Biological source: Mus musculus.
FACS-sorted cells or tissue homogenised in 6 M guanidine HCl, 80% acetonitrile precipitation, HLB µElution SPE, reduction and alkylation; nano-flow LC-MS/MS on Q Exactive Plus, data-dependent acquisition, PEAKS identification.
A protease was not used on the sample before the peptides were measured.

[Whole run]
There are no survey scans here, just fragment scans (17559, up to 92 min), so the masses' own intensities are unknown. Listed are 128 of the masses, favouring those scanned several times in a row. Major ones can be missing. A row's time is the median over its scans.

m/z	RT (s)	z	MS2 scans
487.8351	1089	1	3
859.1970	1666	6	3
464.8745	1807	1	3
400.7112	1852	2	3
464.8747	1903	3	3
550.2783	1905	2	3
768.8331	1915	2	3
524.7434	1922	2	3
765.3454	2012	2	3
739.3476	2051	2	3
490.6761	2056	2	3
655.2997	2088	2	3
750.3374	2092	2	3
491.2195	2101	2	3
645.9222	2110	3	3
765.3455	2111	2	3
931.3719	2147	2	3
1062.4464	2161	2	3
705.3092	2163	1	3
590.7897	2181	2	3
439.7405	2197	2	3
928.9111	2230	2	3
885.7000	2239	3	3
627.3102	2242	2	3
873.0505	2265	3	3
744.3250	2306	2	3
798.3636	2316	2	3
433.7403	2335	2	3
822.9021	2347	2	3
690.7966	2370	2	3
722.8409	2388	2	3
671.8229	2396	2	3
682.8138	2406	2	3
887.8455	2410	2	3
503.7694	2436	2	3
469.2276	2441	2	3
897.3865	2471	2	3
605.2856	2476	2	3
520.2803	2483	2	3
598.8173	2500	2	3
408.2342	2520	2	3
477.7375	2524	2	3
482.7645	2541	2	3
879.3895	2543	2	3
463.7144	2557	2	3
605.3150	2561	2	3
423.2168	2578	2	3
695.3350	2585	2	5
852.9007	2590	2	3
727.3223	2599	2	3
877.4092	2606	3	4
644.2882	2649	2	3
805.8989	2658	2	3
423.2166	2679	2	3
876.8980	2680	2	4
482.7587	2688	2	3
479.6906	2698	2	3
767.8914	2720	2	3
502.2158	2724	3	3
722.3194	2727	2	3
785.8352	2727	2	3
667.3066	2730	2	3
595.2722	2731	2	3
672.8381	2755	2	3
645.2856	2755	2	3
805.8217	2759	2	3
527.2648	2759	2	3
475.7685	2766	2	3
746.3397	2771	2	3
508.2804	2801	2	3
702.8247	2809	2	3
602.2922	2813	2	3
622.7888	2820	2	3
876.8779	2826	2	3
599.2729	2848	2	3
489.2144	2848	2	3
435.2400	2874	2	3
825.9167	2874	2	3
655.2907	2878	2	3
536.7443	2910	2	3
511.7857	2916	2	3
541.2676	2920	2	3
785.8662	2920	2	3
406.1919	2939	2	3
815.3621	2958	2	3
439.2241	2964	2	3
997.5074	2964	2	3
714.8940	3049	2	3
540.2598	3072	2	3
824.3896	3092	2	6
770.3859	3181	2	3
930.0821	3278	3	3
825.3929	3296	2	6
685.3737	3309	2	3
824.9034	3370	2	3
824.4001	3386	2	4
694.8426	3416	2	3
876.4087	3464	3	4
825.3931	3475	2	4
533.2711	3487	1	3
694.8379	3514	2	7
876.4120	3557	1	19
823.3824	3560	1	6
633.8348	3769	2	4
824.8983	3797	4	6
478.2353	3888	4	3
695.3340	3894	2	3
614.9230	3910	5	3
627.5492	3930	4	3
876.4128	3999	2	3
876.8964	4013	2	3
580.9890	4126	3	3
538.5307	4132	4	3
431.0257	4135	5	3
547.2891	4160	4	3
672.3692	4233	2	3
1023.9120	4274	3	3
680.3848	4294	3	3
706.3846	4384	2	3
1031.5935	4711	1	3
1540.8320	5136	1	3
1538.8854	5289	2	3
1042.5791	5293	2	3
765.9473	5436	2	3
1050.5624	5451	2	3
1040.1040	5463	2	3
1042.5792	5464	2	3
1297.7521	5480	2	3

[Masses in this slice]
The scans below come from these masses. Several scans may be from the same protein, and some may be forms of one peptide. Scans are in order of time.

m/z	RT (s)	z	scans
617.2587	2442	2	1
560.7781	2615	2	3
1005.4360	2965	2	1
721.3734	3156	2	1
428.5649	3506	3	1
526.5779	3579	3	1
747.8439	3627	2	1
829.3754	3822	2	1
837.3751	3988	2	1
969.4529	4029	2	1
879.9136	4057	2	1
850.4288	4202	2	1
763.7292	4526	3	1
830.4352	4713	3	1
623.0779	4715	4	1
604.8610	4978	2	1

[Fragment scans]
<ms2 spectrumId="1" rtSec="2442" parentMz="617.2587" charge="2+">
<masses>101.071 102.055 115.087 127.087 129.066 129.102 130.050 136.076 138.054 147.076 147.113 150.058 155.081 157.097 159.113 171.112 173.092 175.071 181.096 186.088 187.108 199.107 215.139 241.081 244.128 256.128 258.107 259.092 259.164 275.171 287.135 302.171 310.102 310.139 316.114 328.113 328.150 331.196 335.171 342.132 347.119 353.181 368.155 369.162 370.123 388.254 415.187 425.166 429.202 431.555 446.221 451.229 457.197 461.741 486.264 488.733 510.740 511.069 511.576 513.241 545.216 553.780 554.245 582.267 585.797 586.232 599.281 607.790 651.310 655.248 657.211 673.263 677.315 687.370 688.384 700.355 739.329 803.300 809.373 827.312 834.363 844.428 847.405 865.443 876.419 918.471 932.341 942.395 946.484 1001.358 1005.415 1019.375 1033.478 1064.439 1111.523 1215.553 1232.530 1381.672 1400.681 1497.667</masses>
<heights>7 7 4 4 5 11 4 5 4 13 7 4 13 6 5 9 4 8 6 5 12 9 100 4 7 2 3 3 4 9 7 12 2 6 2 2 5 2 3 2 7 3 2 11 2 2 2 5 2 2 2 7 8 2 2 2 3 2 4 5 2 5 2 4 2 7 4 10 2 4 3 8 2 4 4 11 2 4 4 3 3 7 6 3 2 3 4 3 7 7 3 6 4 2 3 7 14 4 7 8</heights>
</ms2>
Suggested sequence: SSGDPTEEESPV - 0.99
From: Monocarboxylate transporter 1 (Slc16a1, P53986)
Marked peaks: y2 +PV (215.139), y3 +S (302.171), b2 +SS (175.071), b4 +GD (347.119), b6 +PT (545.216), b8 +EE (803.300), b9 +E (932.341), b10 +S (1019.375), b10-18 (1001.358), a2 (147.076), int PTE-18 (310.139), int PTE (328.150), int PTEEE (586.232), int PTEEES (673.263), imm(E) (102.055)

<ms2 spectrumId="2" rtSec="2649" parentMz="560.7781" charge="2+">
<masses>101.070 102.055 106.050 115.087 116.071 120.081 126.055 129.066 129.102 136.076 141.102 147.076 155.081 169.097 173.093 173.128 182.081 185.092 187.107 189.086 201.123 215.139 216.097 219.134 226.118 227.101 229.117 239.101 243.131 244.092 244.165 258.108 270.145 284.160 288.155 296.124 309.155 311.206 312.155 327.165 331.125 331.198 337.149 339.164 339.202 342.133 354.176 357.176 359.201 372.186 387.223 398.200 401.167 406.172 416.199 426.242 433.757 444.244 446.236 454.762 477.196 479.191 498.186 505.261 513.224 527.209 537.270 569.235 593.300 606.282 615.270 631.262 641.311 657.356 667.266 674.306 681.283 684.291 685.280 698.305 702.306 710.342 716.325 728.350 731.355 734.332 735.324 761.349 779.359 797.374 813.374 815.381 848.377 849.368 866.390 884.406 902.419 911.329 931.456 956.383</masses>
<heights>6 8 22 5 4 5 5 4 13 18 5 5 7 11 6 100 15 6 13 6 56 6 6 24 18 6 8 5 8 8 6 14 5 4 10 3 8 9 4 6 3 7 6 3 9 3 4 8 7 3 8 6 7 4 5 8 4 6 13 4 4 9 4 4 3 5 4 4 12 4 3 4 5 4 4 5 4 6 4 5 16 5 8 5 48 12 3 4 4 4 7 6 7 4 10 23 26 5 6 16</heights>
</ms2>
Suggested sequence: SLSSSSQGPALS - 0.99
From: Keratin, type I cytoskeletal 20 (Krt20, Q9D312) (or a close relative)
Marked peaks: y1 +S (106.050), y2 +L (219.134), y4 +PA (387.223), y5 +G (444.244), b2 +SL (201.123), b3 +S (288.155), b8 (734.332), b10 +PA (902.419), y8-18 (728.350), y9-18 (815.381), b3-18 (270.145), b4-18 (357.176), b8-18 (716.325), b9-18 (813.374), b10-18 (884.406), a2 (173.128), int GPA (226.118), int GPAL (339.202), int QGPA (354.176), imm(Q) (101.070)

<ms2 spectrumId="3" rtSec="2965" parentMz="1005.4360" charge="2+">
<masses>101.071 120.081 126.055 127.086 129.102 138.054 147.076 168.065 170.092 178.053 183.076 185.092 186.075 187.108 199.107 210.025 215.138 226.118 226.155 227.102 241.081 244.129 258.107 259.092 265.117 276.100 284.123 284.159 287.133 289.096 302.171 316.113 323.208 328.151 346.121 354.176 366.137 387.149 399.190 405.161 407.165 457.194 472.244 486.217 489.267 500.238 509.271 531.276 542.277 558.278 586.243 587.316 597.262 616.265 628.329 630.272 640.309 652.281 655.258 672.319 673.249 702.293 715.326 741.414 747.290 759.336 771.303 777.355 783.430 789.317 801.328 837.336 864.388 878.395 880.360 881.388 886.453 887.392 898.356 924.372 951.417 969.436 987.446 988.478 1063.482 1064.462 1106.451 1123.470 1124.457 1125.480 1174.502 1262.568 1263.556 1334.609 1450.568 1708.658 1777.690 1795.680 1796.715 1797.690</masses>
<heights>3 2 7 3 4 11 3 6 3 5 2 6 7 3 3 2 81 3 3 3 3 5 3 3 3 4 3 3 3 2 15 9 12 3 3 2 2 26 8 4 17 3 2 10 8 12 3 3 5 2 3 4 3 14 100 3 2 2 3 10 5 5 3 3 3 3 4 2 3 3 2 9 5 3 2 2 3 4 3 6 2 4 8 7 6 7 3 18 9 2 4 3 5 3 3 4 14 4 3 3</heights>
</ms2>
Against scan 1, this peptide measures about 776.35 Da heavier. Shared peaks include that scan's y2 and y3. Shifted by that mass: that scan's b2 to 951.417 (b9 here), b4 to 1123.470 (b11 here).
Suggested sequence: AQSPQQHSSGDPTEEESPV - 0.90
From: Monocarboxylate transporter 1 (Slc16a1, P53986)
Marked peaks: y2 +PV (215.138), y3 +S (302.171), y8 (887.392), b3 +AQS (287.133), b6 +PQQ (640.309), b7 +H (777.355), b8 +S (864.388), b9 +S (951.417), b11 +GD (1123.470), b17^2 (898.356), y3-18 (284.159), b2-17 (183.076), b7-18 (759.336), b11-17 (1106.451), b13-18^2 (652.281), b17-18 (1777.690), int PTE (328.151), int EES (346.121), int PQQ (354.176), imm(Q) (101.071)

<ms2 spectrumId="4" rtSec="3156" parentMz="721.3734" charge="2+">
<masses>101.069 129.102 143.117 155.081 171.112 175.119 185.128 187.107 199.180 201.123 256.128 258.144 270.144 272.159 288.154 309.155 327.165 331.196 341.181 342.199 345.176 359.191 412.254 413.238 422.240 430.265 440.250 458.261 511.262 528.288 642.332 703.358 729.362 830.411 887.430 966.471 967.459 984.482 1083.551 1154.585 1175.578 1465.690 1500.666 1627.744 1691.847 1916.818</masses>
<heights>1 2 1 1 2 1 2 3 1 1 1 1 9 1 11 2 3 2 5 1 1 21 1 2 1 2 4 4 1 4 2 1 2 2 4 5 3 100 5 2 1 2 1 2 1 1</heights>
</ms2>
Suggested sequence: SSIAVPGTSNPQQR - 0.99
From: Protein DDI1 homolog 2 (Ddi2, A2ADY9)
Marked peaks: y1 +R (175.119), y4 +PQQ (528.288), y5 +N (642.332), y6 +S (729.362), y7 +T (830.411), y8 +G (887.430), y9 +P (984.482), y10 +V (1083.551), y11 +A (1154.585), b3 +SSI (288.154), b4 +A (359.191), b5 +V (458.261), y4-17 (511.262), y9-18 (966.471), y9-17 (967.459), b3-18 (270.144), b4-18 (341.181), b5-18 (440.250), a4 (331.196), a5 (430.265), int AV-28 (143.117), int PG (155.081), int AV (171.112), int IA (185.128), int SI (201.123), int PGT (256.128), int SIA (272.159)

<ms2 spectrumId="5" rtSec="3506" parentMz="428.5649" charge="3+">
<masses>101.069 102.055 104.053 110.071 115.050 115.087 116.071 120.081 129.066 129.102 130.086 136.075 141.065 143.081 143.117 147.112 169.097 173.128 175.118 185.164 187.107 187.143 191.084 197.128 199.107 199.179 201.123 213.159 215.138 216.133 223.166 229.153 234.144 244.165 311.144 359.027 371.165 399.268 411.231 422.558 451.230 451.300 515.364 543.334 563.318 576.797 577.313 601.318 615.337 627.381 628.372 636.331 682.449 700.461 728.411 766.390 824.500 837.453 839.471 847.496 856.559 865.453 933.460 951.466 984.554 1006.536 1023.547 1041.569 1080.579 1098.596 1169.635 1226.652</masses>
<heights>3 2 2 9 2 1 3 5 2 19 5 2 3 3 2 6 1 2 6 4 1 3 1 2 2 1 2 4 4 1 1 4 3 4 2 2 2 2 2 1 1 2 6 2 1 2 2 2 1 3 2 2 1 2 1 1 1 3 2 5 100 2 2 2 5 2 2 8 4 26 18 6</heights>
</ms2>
Suggested sequence: GGAGGHGTRISVSK - 0.99
From: Keratin, type I cytoskeletal 20 (Krt20, Q9D312) (or a close relative)
Marked peaks: y1 +K (147.112), y2 +S (234.144), y8 (847.496), y9 +H (984.554), y10 +G (1041.569), y11 +G (1098.596), y12 +A (1169.635), y13 +G (1226.652), b2 +GG (115.050), b11 (951.466), y1-18 (129.102), y1-17 (130.086), y2-18 (216.133), y11-18 (1080.579), b11-18 (933.460), precursor-18^3 (422.558), imm(H) (110.071)

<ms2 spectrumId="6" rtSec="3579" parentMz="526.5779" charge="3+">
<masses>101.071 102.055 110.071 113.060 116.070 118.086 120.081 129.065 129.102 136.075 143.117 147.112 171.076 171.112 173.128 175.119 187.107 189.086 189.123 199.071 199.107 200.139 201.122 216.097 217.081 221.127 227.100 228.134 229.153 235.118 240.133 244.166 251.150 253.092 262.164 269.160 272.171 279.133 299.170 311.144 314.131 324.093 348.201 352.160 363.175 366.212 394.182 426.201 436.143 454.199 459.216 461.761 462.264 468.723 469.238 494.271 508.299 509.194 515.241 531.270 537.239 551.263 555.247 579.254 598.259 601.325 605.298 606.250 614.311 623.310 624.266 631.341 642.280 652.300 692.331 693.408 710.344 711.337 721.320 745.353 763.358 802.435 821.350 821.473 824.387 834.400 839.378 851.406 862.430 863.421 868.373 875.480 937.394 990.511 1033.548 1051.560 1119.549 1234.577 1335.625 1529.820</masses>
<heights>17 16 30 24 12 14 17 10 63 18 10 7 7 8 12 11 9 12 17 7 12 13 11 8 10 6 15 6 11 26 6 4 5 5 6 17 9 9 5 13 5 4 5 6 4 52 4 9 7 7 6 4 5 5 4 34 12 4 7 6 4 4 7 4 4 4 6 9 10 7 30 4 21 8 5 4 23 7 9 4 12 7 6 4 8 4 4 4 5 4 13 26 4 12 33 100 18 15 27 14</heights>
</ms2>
Suggested sequence: TSQHTSPESEGAPHL - 0.99
From: Epidermal growth factor receptor kinase substrate 8-like protein 2 (Eps8l2, Q99K30)
Marked peaks: y2 +HL (269.160), y3 +P (366.212), y5 +GA (494.271), y6 +E (623.310), y7 +S (710.344), y8 +E (839.378), y9^2 +P (468.723), b2 +TS (189.086), b4 +QH (454.199), b5 +T (555.247), b6 +S (642.280), b8 +PE (868.373), y2-18 (251.150), y3-18 (348.201), y6-18 (605.298), y7-18 (692.331), b2-18 (171.076), b5-18 (537.239), b6-18 (624.266), b7-18 (721.320), b9-18 (937.394), int SPE (314.131), int GAPH (363.175), imm(Q) (101.071), imm(E) (102.055), imm(H) (110.071)

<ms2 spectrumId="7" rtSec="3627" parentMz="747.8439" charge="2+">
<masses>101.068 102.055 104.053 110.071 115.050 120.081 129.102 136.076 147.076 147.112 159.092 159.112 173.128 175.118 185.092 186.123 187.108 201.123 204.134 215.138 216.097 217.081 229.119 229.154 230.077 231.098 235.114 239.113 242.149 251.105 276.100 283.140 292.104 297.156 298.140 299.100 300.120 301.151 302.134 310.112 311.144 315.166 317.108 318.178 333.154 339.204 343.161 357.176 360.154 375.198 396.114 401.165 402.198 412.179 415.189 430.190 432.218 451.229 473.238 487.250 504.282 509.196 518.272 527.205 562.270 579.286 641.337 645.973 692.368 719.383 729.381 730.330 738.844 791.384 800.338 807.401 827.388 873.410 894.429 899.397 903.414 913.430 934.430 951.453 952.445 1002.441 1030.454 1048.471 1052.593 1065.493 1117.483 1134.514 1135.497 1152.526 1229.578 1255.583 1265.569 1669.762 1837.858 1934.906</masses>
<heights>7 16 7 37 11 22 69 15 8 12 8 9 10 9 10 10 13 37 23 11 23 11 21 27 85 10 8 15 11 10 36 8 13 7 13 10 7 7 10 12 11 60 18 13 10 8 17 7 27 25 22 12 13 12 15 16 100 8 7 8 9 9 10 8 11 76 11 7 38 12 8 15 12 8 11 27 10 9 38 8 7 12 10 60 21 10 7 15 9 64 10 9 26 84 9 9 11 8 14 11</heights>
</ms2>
Suggested sequence: GGDLSNGSDLFGGNGK - 0.99
From: Keratin, type I cytoskeletal 20 (Krt20, Q9D312) (or a close relative)
Marked peaks: y1 +K (147.112), y2 +G (204.134), y3 +N (318.178), y4 +G (375.198), y5 +G (432.218), y6 +F (579.286), y7 +L (692.368), y8 +D (807.401), y9 +S (894.429), y10 +G (951.453), y11 +N (1065.493), y12 +S (1152.526), b2 +GG (115.050), b3 +D (230.077), b4 +L (343.161), b5 +S (430.190), y1-18 (129.102), y2-18 (186.123), y2-17 (187.108), y3-17 (301.151), y5-17 (415.189), y10-17 (934.430), y11-17 (1048.471), y12-18 (1134.514), y12-17 (1135.497), b5-18 (412.179), b6-17 (527.205), a4 (315.166), a5 (402.198), precursor-18^2 (738.844), int LS-28 (173.128), int LS (201.123), int DL (229.119), imm(F) (120.081)

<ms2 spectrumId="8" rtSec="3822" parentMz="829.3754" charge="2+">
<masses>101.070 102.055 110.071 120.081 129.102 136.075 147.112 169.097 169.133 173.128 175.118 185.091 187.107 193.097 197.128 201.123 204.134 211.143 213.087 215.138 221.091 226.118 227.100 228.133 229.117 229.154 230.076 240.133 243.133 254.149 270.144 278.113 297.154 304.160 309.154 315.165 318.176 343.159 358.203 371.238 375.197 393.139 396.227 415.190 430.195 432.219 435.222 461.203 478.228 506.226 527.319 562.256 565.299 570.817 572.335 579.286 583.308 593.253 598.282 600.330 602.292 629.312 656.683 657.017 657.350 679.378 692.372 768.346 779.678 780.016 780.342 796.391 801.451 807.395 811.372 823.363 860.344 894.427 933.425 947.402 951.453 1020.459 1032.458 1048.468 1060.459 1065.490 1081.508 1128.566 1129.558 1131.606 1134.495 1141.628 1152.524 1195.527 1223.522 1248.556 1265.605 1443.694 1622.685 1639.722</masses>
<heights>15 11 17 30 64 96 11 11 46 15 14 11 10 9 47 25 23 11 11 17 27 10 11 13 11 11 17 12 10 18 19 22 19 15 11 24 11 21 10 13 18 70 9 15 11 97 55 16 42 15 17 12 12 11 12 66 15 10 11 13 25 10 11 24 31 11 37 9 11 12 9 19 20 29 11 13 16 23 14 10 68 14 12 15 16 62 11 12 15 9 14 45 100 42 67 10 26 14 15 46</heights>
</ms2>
Relative to scan 7, this peptide measures about 163.06 Da heavier. Shared peaks include that scan's y5, y6, y7, y8, y9, y10, y11 and y12. Shifted by that mass: scan 7's b2 to 278.113 (b3 here), b3 to 393.139 (b4 here), b4 to 506.226 (b5 here), b5 to 593.253 (b6 here).
Suggested sequence: YGGDLSNGSDLFGGNGK - 0.99
From: Keratin, type I cytoskeletal 20 (Krt20, Q9D312) (or a close relative)
Marked peaks: y1 +K (147.112), y2 +G (204.134), y3 +N (318.176), y4 +G (375.197), y5 +G (432.219), y6 +F (579.286), y7 +L (692.372), y8 +D (807.395), y9 +S (894.427), y10 +G (951.453), y11 +N (1065.490), y12 +S (1152.524), y13 +L (1265.605), b2 +YG (221.091), b3 +G (278.113), b4 +D (393.139), b5 +L (506.226), b6 +S (593.253), y1-18 (129.102), y2-17 (187.107), y5-17 (415.190), y6-17 (562.256), y11-17 (1048.468), a2 (193.097), a5 (478.228), int LS-28 (173.128), int LS (201.123), int DL (229.117), int GGD (230.076), int LSN-18 (297.154), int LSN (315.165), int GGDL (343.159), int DLSN (430.195), imm(F) (120.081), imm(Y) (136.075)

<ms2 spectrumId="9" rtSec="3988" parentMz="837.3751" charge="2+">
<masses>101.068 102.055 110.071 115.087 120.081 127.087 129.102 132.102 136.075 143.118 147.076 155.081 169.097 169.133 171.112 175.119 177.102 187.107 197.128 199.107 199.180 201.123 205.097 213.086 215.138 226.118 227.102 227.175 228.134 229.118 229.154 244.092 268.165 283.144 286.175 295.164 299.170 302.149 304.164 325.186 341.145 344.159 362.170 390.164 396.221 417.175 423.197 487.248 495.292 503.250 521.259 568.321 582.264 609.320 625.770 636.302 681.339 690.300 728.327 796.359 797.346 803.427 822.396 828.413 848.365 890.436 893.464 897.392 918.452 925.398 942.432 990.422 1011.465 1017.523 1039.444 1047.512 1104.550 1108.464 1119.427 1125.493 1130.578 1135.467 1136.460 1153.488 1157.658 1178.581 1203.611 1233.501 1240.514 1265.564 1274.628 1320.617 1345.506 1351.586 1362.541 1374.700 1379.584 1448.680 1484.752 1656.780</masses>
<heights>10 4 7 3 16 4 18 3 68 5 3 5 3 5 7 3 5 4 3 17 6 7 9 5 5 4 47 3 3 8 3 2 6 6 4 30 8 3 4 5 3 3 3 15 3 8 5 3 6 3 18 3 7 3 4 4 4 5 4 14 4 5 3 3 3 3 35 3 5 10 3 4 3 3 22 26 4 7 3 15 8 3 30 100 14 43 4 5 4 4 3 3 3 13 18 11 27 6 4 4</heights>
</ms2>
Suggested sequence: YFDRVDENNPEYL - 0.99
From: Alpha-adducin (Add1, Q9QYC0)
Marked peaks: y1 +L (132.102), y2 +Y (295.164), y4 +PE (521.259), b4 (582.264), b5 +V (681.339), b6 +D (796.359), b7 +E (925.398), b8 +N (1039.444), b9 +N (1153.488), b10^2 +P (625.770), b11 +E (1379.584), b11^2 (690.300), y4-18 (503.250), b9-18 (1135.467), b9-17 (1136.460), b10-17 (1233.501), b11-17 (1362.541), a2 (283.144), a9 (1125.493), a11 (1351.586), int PE-28 (199.107), int PE (227.102), int EN (244.092), int NPE (341.145), int PEY (390.164), imm(E) (102.055), imm(F) (120.081), imm(Y) (136.075)

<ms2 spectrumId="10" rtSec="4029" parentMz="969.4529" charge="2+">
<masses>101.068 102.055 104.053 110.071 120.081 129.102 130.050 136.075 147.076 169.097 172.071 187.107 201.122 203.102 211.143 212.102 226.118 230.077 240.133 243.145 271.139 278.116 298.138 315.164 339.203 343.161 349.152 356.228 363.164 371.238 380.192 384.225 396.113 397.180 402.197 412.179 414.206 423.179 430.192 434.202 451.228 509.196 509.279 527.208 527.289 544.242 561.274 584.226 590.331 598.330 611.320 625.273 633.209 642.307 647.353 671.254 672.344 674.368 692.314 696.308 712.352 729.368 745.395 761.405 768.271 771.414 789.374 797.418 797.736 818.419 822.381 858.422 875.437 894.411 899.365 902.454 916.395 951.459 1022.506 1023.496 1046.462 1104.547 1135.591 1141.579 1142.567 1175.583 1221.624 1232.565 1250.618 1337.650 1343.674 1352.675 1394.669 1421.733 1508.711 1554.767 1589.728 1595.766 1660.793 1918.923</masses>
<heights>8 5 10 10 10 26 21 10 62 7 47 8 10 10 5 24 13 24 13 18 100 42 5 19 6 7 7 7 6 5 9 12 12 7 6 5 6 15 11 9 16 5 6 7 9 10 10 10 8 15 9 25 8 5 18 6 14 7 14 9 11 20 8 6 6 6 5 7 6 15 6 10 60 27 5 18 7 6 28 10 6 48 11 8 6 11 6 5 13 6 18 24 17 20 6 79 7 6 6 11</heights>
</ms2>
Against scan 7, the neutral mass is about 443.22 Da heavier. The peaks in common include scan 7's b3, b4 and b5. Shifted by that mass: that scan's y1 to 590.331 (y5 here), y2 to 647.353 (y6 here), y4 to 818.419 (y8 here), y5 to 875.437 (y9 here), y6 to 1022.506 (y10 here).
Suggested sequence: GGDLSNGSDLFGGNGKLAMQ - 0.99
From: Keratin, type I cytoskeletal 20 (Krt20, Q9D312) (or a close relative)
Marked peaks: y1 +Q (147.076), y2 +M (278.116), y3 +A (349.152), y5 +KL (590.331), y6 +G (647.353), y8 +GN (818.419), y9 +G (875.437), y10 +F (1022.506), y11 +L (1135.591), y12 +D (1250.618), y13 +S (1337.650), y14 +G (1394.669), y15 +N (1508.711), b3 +GGD (230.077), b4 +L (343.161), b5 +S (430.192), b10 (916.395), b18 (1660.793), y1-17 (130.050), y16-18^2 (789.374), b5-18 (412.179), b6-17 (527.208), b7-17 (584.226), b8-17 (671.254), b10-17 (899.365), b18-17^2 (822.381), a4 (315.164), a5 (402.197), imm(M) (104.053), imm(F) (120.081)

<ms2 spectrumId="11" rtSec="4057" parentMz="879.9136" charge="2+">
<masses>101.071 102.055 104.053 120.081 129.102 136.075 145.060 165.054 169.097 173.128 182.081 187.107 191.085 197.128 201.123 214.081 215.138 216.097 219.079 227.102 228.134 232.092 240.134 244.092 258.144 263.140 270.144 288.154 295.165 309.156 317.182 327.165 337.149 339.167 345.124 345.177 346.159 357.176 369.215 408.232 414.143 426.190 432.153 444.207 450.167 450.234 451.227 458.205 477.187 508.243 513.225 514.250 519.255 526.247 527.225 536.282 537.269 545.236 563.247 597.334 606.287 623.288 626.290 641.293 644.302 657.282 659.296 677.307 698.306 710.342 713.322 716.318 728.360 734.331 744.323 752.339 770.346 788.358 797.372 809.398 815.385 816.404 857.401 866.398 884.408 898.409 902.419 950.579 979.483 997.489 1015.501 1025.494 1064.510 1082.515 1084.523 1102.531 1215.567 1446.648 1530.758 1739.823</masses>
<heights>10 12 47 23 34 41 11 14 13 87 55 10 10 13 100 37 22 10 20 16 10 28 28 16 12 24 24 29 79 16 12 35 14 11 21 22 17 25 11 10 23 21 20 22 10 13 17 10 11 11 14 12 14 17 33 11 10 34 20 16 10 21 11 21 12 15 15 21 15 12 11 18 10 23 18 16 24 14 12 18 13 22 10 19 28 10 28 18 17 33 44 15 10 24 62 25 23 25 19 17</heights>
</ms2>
Against scan 2, this peptide measures about 638.27 Da heavier. The peaks in common include that scan's b2, b3, b8 and b10. Shifted by that mass: scan 2's y1 to 744.323 (y7 here), y2 to 857.401 (y8 here), y4 to 1025.494 (y10 here), y5 to 1082.515 (y11 here).
Suggested sequence: SLSSSSQGPALSMSGSLY - 0.99
From: Keratin, type I cytoskeletal 20 (Krt20, Q9D312) (or a close relative)
Marked peaks: y1 +Y (182.081), y2 +L (295.165), y5 +SGS (526.247), y6 +M (657.282), y7 +S (744.323), y8 +L (857.401), y10 +PA (1025.494), y11 +G (1082.515), b2 +SL (201.123), b3 +S (288.154), b7 (677.307), b8 +G (734.331), b10 +PA (902.419), b11 +L (1015.501), b12 +S (1102.531), y5-18 (508.243), y11-18 (1064.510), b3-18 (270.144), b4-18 (357.176), b5-18 (444.207), b7-18 (659.296), b8-18 (716.318), b10-18 (884.408), b11-18 (997.489), b12-18 (1084.523), b13-18 (1215.567), b16-18 (1446.648), a2 (173.128), int SG (145.060), int PA (169.097), int SM-28 (191.085), int SGS-18 (214.081), int SQ (216.097), int SM (219.079), int SGS (232.092), int GSL-18 (240.134), int GSL (258.144), int SGSL (345.177), int PALS (369.215), imm(Q) (101.071), imm(M) (104.053), imm(Y) (136.075)

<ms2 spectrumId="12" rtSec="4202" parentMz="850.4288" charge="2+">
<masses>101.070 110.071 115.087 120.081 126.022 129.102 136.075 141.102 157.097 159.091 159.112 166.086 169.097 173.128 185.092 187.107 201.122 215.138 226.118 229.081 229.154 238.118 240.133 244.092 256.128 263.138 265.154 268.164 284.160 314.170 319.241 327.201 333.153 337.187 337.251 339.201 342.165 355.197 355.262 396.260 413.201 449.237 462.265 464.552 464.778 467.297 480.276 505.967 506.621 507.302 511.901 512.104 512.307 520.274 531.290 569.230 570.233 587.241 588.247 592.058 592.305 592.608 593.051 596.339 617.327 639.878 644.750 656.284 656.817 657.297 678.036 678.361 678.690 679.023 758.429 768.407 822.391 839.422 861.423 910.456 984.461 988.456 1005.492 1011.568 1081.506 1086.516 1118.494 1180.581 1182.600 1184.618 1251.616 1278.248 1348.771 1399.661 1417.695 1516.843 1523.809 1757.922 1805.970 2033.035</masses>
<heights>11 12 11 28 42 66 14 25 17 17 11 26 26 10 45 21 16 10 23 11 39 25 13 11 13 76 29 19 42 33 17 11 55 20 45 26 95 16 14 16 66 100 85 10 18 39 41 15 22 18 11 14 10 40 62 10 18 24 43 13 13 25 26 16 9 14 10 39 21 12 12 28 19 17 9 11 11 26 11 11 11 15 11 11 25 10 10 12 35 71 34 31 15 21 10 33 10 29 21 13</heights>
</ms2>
Suggested sequence: (ac)-ADLANEEKPAVAPSVF - 0.99
From: Ran-binding protein 3 (Ranbp3, Q9CT10)
Marked peaks: y1 +F (166.086), y2 +V (265.154), y4 +PS (449.237), y5 +A (520.274), b2 +(ac)-AD (229.081), b3 +L (342.165), b4 +A (413.201), b6 +NE (656.284), b10 (1081.506), b11 +V (1180.581), b12 +A (1251.616), b14-18 (1417.695), a3 (314.170), int APS-18 (238.118), int APS (256.128), int PAV (268.164), int PSV (284.160), int EKP-18 (337.187), int PAVA (339.201), int EKP (355.197), int KPAV (396.260), imm(F) (120.081)

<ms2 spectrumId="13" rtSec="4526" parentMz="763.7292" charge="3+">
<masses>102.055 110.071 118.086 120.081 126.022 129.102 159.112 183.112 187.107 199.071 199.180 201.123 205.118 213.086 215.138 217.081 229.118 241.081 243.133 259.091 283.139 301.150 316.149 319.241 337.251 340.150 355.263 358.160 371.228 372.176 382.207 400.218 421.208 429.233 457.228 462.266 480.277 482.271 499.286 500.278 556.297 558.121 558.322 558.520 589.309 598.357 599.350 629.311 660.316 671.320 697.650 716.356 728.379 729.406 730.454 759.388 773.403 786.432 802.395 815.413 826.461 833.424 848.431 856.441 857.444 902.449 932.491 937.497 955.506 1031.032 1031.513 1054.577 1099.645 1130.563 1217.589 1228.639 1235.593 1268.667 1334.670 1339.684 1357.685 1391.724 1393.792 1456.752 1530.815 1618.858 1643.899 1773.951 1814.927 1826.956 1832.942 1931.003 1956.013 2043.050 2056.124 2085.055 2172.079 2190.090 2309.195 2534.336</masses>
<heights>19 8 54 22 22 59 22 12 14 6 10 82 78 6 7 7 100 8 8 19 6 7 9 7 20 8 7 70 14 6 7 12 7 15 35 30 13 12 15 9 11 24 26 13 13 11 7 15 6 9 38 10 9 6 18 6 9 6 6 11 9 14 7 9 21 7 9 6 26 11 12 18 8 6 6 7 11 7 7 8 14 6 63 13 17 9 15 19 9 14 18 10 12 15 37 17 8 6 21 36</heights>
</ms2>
Suggested sequence: VEEVVDGKVVSSEVKEIEESV - 0.99
From: Keratin, type I cytoskeletal 20 (Krt20, Q9D312) (or a close relative)
Marked peaks: y1 +V (118.086), y2 +S (205.118), y7 (833.424), y8 +V (932.491), y11 +SSE (1235.593), y12 +V (1334.670), y15 +GKV (1618.858), y17 +VD (1832.942), y19^2 +EV (1031.032), y20 +E (2190.090), b2 +VE (229.118), b3 +E (358.160), b4 +V (457.228), b5 +V (556.297), b6 +D (671.320), b8 +GK (856.441), b9 +V (955.506), b10 +V (1054.577), b12 +SS (1228.639), b13 +E (1357.685), b14 +V (1456.752), b16^2 +KE (857.444), b17 +I (1826.956), b18 +E (1956.013), b19 +E (2085.055), b20 +S (2172.079), y2-18 (187.107), y3-18 (316.149), y7-18 (815.413), y10-18 (1130.563), y11-18 (1217.589), y17-18 (1814.927), y19-18 (2043.050), b3-18 (340.150), b9-18 (937.497), a2 (201.123), a4 (429.233), int SE-18 (199.071), int EI-28 (215.138), int SE (217.081), int EE-18 (241.081), int EI (243.133), int EE (259.091), int DGK (301.150), int KEI (371.228), int EIE (372.176), int VDGK (400.218), imm(E) (102.055)

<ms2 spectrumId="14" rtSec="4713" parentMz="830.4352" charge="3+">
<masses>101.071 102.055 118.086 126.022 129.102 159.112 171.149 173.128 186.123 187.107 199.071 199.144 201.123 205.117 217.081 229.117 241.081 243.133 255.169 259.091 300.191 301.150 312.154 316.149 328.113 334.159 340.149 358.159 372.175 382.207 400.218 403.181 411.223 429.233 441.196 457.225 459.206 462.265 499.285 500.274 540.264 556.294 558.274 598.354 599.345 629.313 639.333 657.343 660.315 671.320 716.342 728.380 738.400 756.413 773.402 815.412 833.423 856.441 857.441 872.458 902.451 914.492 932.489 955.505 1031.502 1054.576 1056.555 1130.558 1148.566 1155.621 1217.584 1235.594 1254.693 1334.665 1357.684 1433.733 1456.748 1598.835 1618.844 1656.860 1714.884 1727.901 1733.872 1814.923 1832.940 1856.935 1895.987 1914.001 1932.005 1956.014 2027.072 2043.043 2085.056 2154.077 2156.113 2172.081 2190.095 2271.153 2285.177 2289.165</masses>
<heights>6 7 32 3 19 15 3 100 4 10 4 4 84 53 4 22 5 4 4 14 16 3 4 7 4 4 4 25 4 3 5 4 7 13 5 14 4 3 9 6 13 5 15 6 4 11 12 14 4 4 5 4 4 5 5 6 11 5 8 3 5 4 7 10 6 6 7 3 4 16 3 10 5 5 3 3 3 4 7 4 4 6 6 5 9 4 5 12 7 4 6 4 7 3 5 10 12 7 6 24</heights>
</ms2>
Against scan 13, the neutral mass is about 200.12 Da heavier. Shared peaks include that scan's y2, y7, y8, y11, y12, y15, y17 and y20. Shifted by that mass: that scan's b2 to 429.233 (b4 here), b3 to 558.274 (b5 here), b4 to 657.343 (b6 here), b5 to 756.413 (b7 here), b8 to 1056.555 (b10 here).
Suggested sequence: TVVEEVVDGKVVSSEVKEIEESV - 0.99
From: Keratin, type I cytoskeletal 20 (Krt20, Q9D312) (or a close relative)
Marked peaks: y1 +V (118.086), y2 +S (205.117), y3 +E (334.159), y7 (833.423), y8 +V (932.489), y10 +SE (1148.566), y11 +S (1235.594), y12 +V (1334.665), y13 +V (1433.733), y15 +GK (1618.844), y16 +D (1733.872), y17 +V (1832.940), y18 +V (1932.005), y20 +EE (2190.095), y21 +V (2289.165), b2 +TV (201.123), b3 +V (300.191), b4 +E (429.233), b5 +E (558.274), b6 +V (657.343), b7 +V (756.413), b10 +DGK (1056.555), b11 +V (1155.621), b12 +V (1254.693), b16 (1656.860), b18 +KE (1914.001), b19 +I (2027.072), b20 +E (2156.113), b21 +E (2285.177), y2-18 (187.107), y3-18 (316.149), y7-18 (815.412), y10-18 (1130.558), y11-18 (1217.584), y17-18 (1814.923), y19-18 (2043.043), y20-18 (2172.081), y21-18 (2271.153), b4-18 (411.223), b5-18 (540.264), b6-18 (639.333), b7-18 (738.400), b18-18 (1895.987), a2 (173.128), int VV-28 (171.149), int GK (186.123), int SE-18 (199.071), int VV (199.144), int SE (217.081), int VE (229.117), int EE-18 (241.081), int EI (243.133), int EE (259.091), int DGK (301.150), int VEE-18 (340.149), int VEE (358.159), int EIE (372.175), int VDGK (400.218), int VSSE (403.181), int VVEE (457.225), int IEES (459.206), imm(E) (102.055)

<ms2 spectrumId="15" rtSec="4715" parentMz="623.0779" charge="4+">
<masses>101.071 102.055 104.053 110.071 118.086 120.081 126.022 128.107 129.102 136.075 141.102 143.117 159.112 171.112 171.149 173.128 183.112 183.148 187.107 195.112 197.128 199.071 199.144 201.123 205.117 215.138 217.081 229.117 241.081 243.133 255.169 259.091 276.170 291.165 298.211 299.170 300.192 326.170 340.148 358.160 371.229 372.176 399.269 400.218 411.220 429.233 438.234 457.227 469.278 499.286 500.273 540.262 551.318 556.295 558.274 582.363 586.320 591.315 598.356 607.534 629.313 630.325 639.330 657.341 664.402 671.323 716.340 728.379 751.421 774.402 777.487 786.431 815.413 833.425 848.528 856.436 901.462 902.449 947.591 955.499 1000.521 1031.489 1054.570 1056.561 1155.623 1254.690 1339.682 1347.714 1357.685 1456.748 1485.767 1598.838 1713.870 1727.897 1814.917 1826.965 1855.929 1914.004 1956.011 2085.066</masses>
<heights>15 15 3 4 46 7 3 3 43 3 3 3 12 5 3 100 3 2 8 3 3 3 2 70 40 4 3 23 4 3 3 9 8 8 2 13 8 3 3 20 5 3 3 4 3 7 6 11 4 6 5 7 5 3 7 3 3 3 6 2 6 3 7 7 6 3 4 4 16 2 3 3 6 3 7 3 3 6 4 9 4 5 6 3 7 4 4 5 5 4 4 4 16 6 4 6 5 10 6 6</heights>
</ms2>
Same neutral mass as scan 14, in a different charge state and at about the same time. Shared peaks include that scan's b6, b10, b11, b12, b18, y1, y2 and y7.
Suggested sequence: TVVEEVVDGKVVSSEVKEIEESV - 0.99
From: Keratin, type I cytoskeletal 20 (Krt20, Q9D312) (or a close relative)
Marked peaks: y1 +V (118.086), y2 +S (205.117), y7 (833.425), b2 +TV (201.123), b3 +V (300.192), b4 +E (429.233), b5 +E (558.274), b6 +V (657.341), b10 (1056.561), b11 +V (1155.623), b12 +V (1254.690), b18 (1914.004), y2-18 (187.107), y7-18 (815.413), y17-18 (1814.917), b2-18 (183.112), b4-18 (411.220), b5-18 (540.262), b6-18 (639.330), a2 (173.128), int VV-28 (171.149), int SE-18 (199.071), int VV (199.144), int EI-28 (215.138), int SE (217.081), int VE (229.117), int EE-18 (241.081), int EI (243.133), int EE (259.091), int VEE-18 (340.148), int VEE (358.160), int KEI (371.229), int EIE (372.176), int VDGK (400.218), int VVEE (457.227), int KEIE (500.273), imm(E) (102.055)

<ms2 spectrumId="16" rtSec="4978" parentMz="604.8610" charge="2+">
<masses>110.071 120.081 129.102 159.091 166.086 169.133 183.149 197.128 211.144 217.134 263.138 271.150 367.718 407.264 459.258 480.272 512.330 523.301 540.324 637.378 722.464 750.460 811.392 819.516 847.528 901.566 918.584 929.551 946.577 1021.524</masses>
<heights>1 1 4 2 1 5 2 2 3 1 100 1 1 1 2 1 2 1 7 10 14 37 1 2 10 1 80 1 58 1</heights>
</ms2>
Suggested sequence: NRVGLPLPVPF - 0.99
From: Epidermal growth factor receptor kinase substrate 8-like protein 2 (Eps8l2, Q99K30)
Marked peaks: y1 +F (166.086), y2 +P (263.138), y4 +PV (459.258), b2 +NR (271.150), b5 +VGL (540.324), b6 +P (637.378), b7 +L (750.460), b9 +PV (946.577), b5-17 (523.301), b9-17 (929.551), a5 (512.330), a7 (722.464), a9 (918.584), int PV-28 (169.133), int LP-28 (183.149), int PV (197.128), int LP (211.144), int PLPV (407.264), imm(F) (120.081)

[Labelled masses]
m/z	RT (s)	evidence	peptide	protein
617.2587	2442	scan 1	SSGDPTEEESPV	Slc16a1
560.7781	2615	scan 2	SLSSSSQGPALS	Krt20 (or a close relative)
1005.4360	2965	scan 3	AQSPQQHSSGDPTEEESPV	Slc16a1
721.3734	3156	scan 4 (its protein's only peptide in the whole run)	SSIAVPGTSNPQQR	Ddi2 (rests on one peptide)
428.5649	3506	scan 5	GGAGGHGTRISVSK	Krt20 (or a close relative)
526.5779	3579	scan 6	TSQHTSPESEGAPHL	Eps8l2
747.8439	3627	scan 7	GGDLSNGSDLFGGNGK	Krt20 (or a close relative)
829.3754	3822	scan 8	YGGDLSNGSDLFGGNGK	Krt20 (or a close relative)
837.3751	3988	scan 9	YFDRVDENNPEYL	Add1
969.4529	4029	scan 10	GGDLSNGSDLFGGNGKLAMQ	Krt20 (or a close relative)
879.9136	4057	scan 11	SLSSSSQGPALSMSGSLY	Krt20 (or a close relative)
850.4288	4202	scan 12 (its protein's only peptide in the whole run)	(ac)-ADLANEEKPAVAPSVF	Ranbp3 (rests on one peptide)
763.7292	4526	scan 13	VEEVVDGKVVSSEVKEIEESV	Krt20 (or a close relative)
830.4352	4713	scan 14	TVVEEVVDGKVVSSEVKEIEESV	Krt20 (or a close relative)
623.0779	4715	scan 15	TVVEEVVDGKVVSSEVKEIEESV	Krt20 (or a close relative)
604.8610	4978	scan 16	NRVGLPLPVPF	Eps8l2

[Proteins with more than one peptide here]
- Scans 1 and 3: 2 peptides of Monocarboxylate transporter 1 (Slc16a1, P53986). These scans cover residues 475-493 of its 493 residues.
- Scans 2, 5, 7, 8, 10, 11, 13, 14 and 15: 8 peptides of Keratin, type I cytoskeletal 20 (Krt20, Q9D312). These scans cover residues 11-28, 44-57, 62-82 and 409-431 of its 431 residues.
- Scans 6 and 16: 2 peptides of Epidermal growth factor receptor kinase substrate 8-like protein 2 (Eps8l2, Q99K30). These scans cover residues 222-232 and 715-729 of its 729 residues.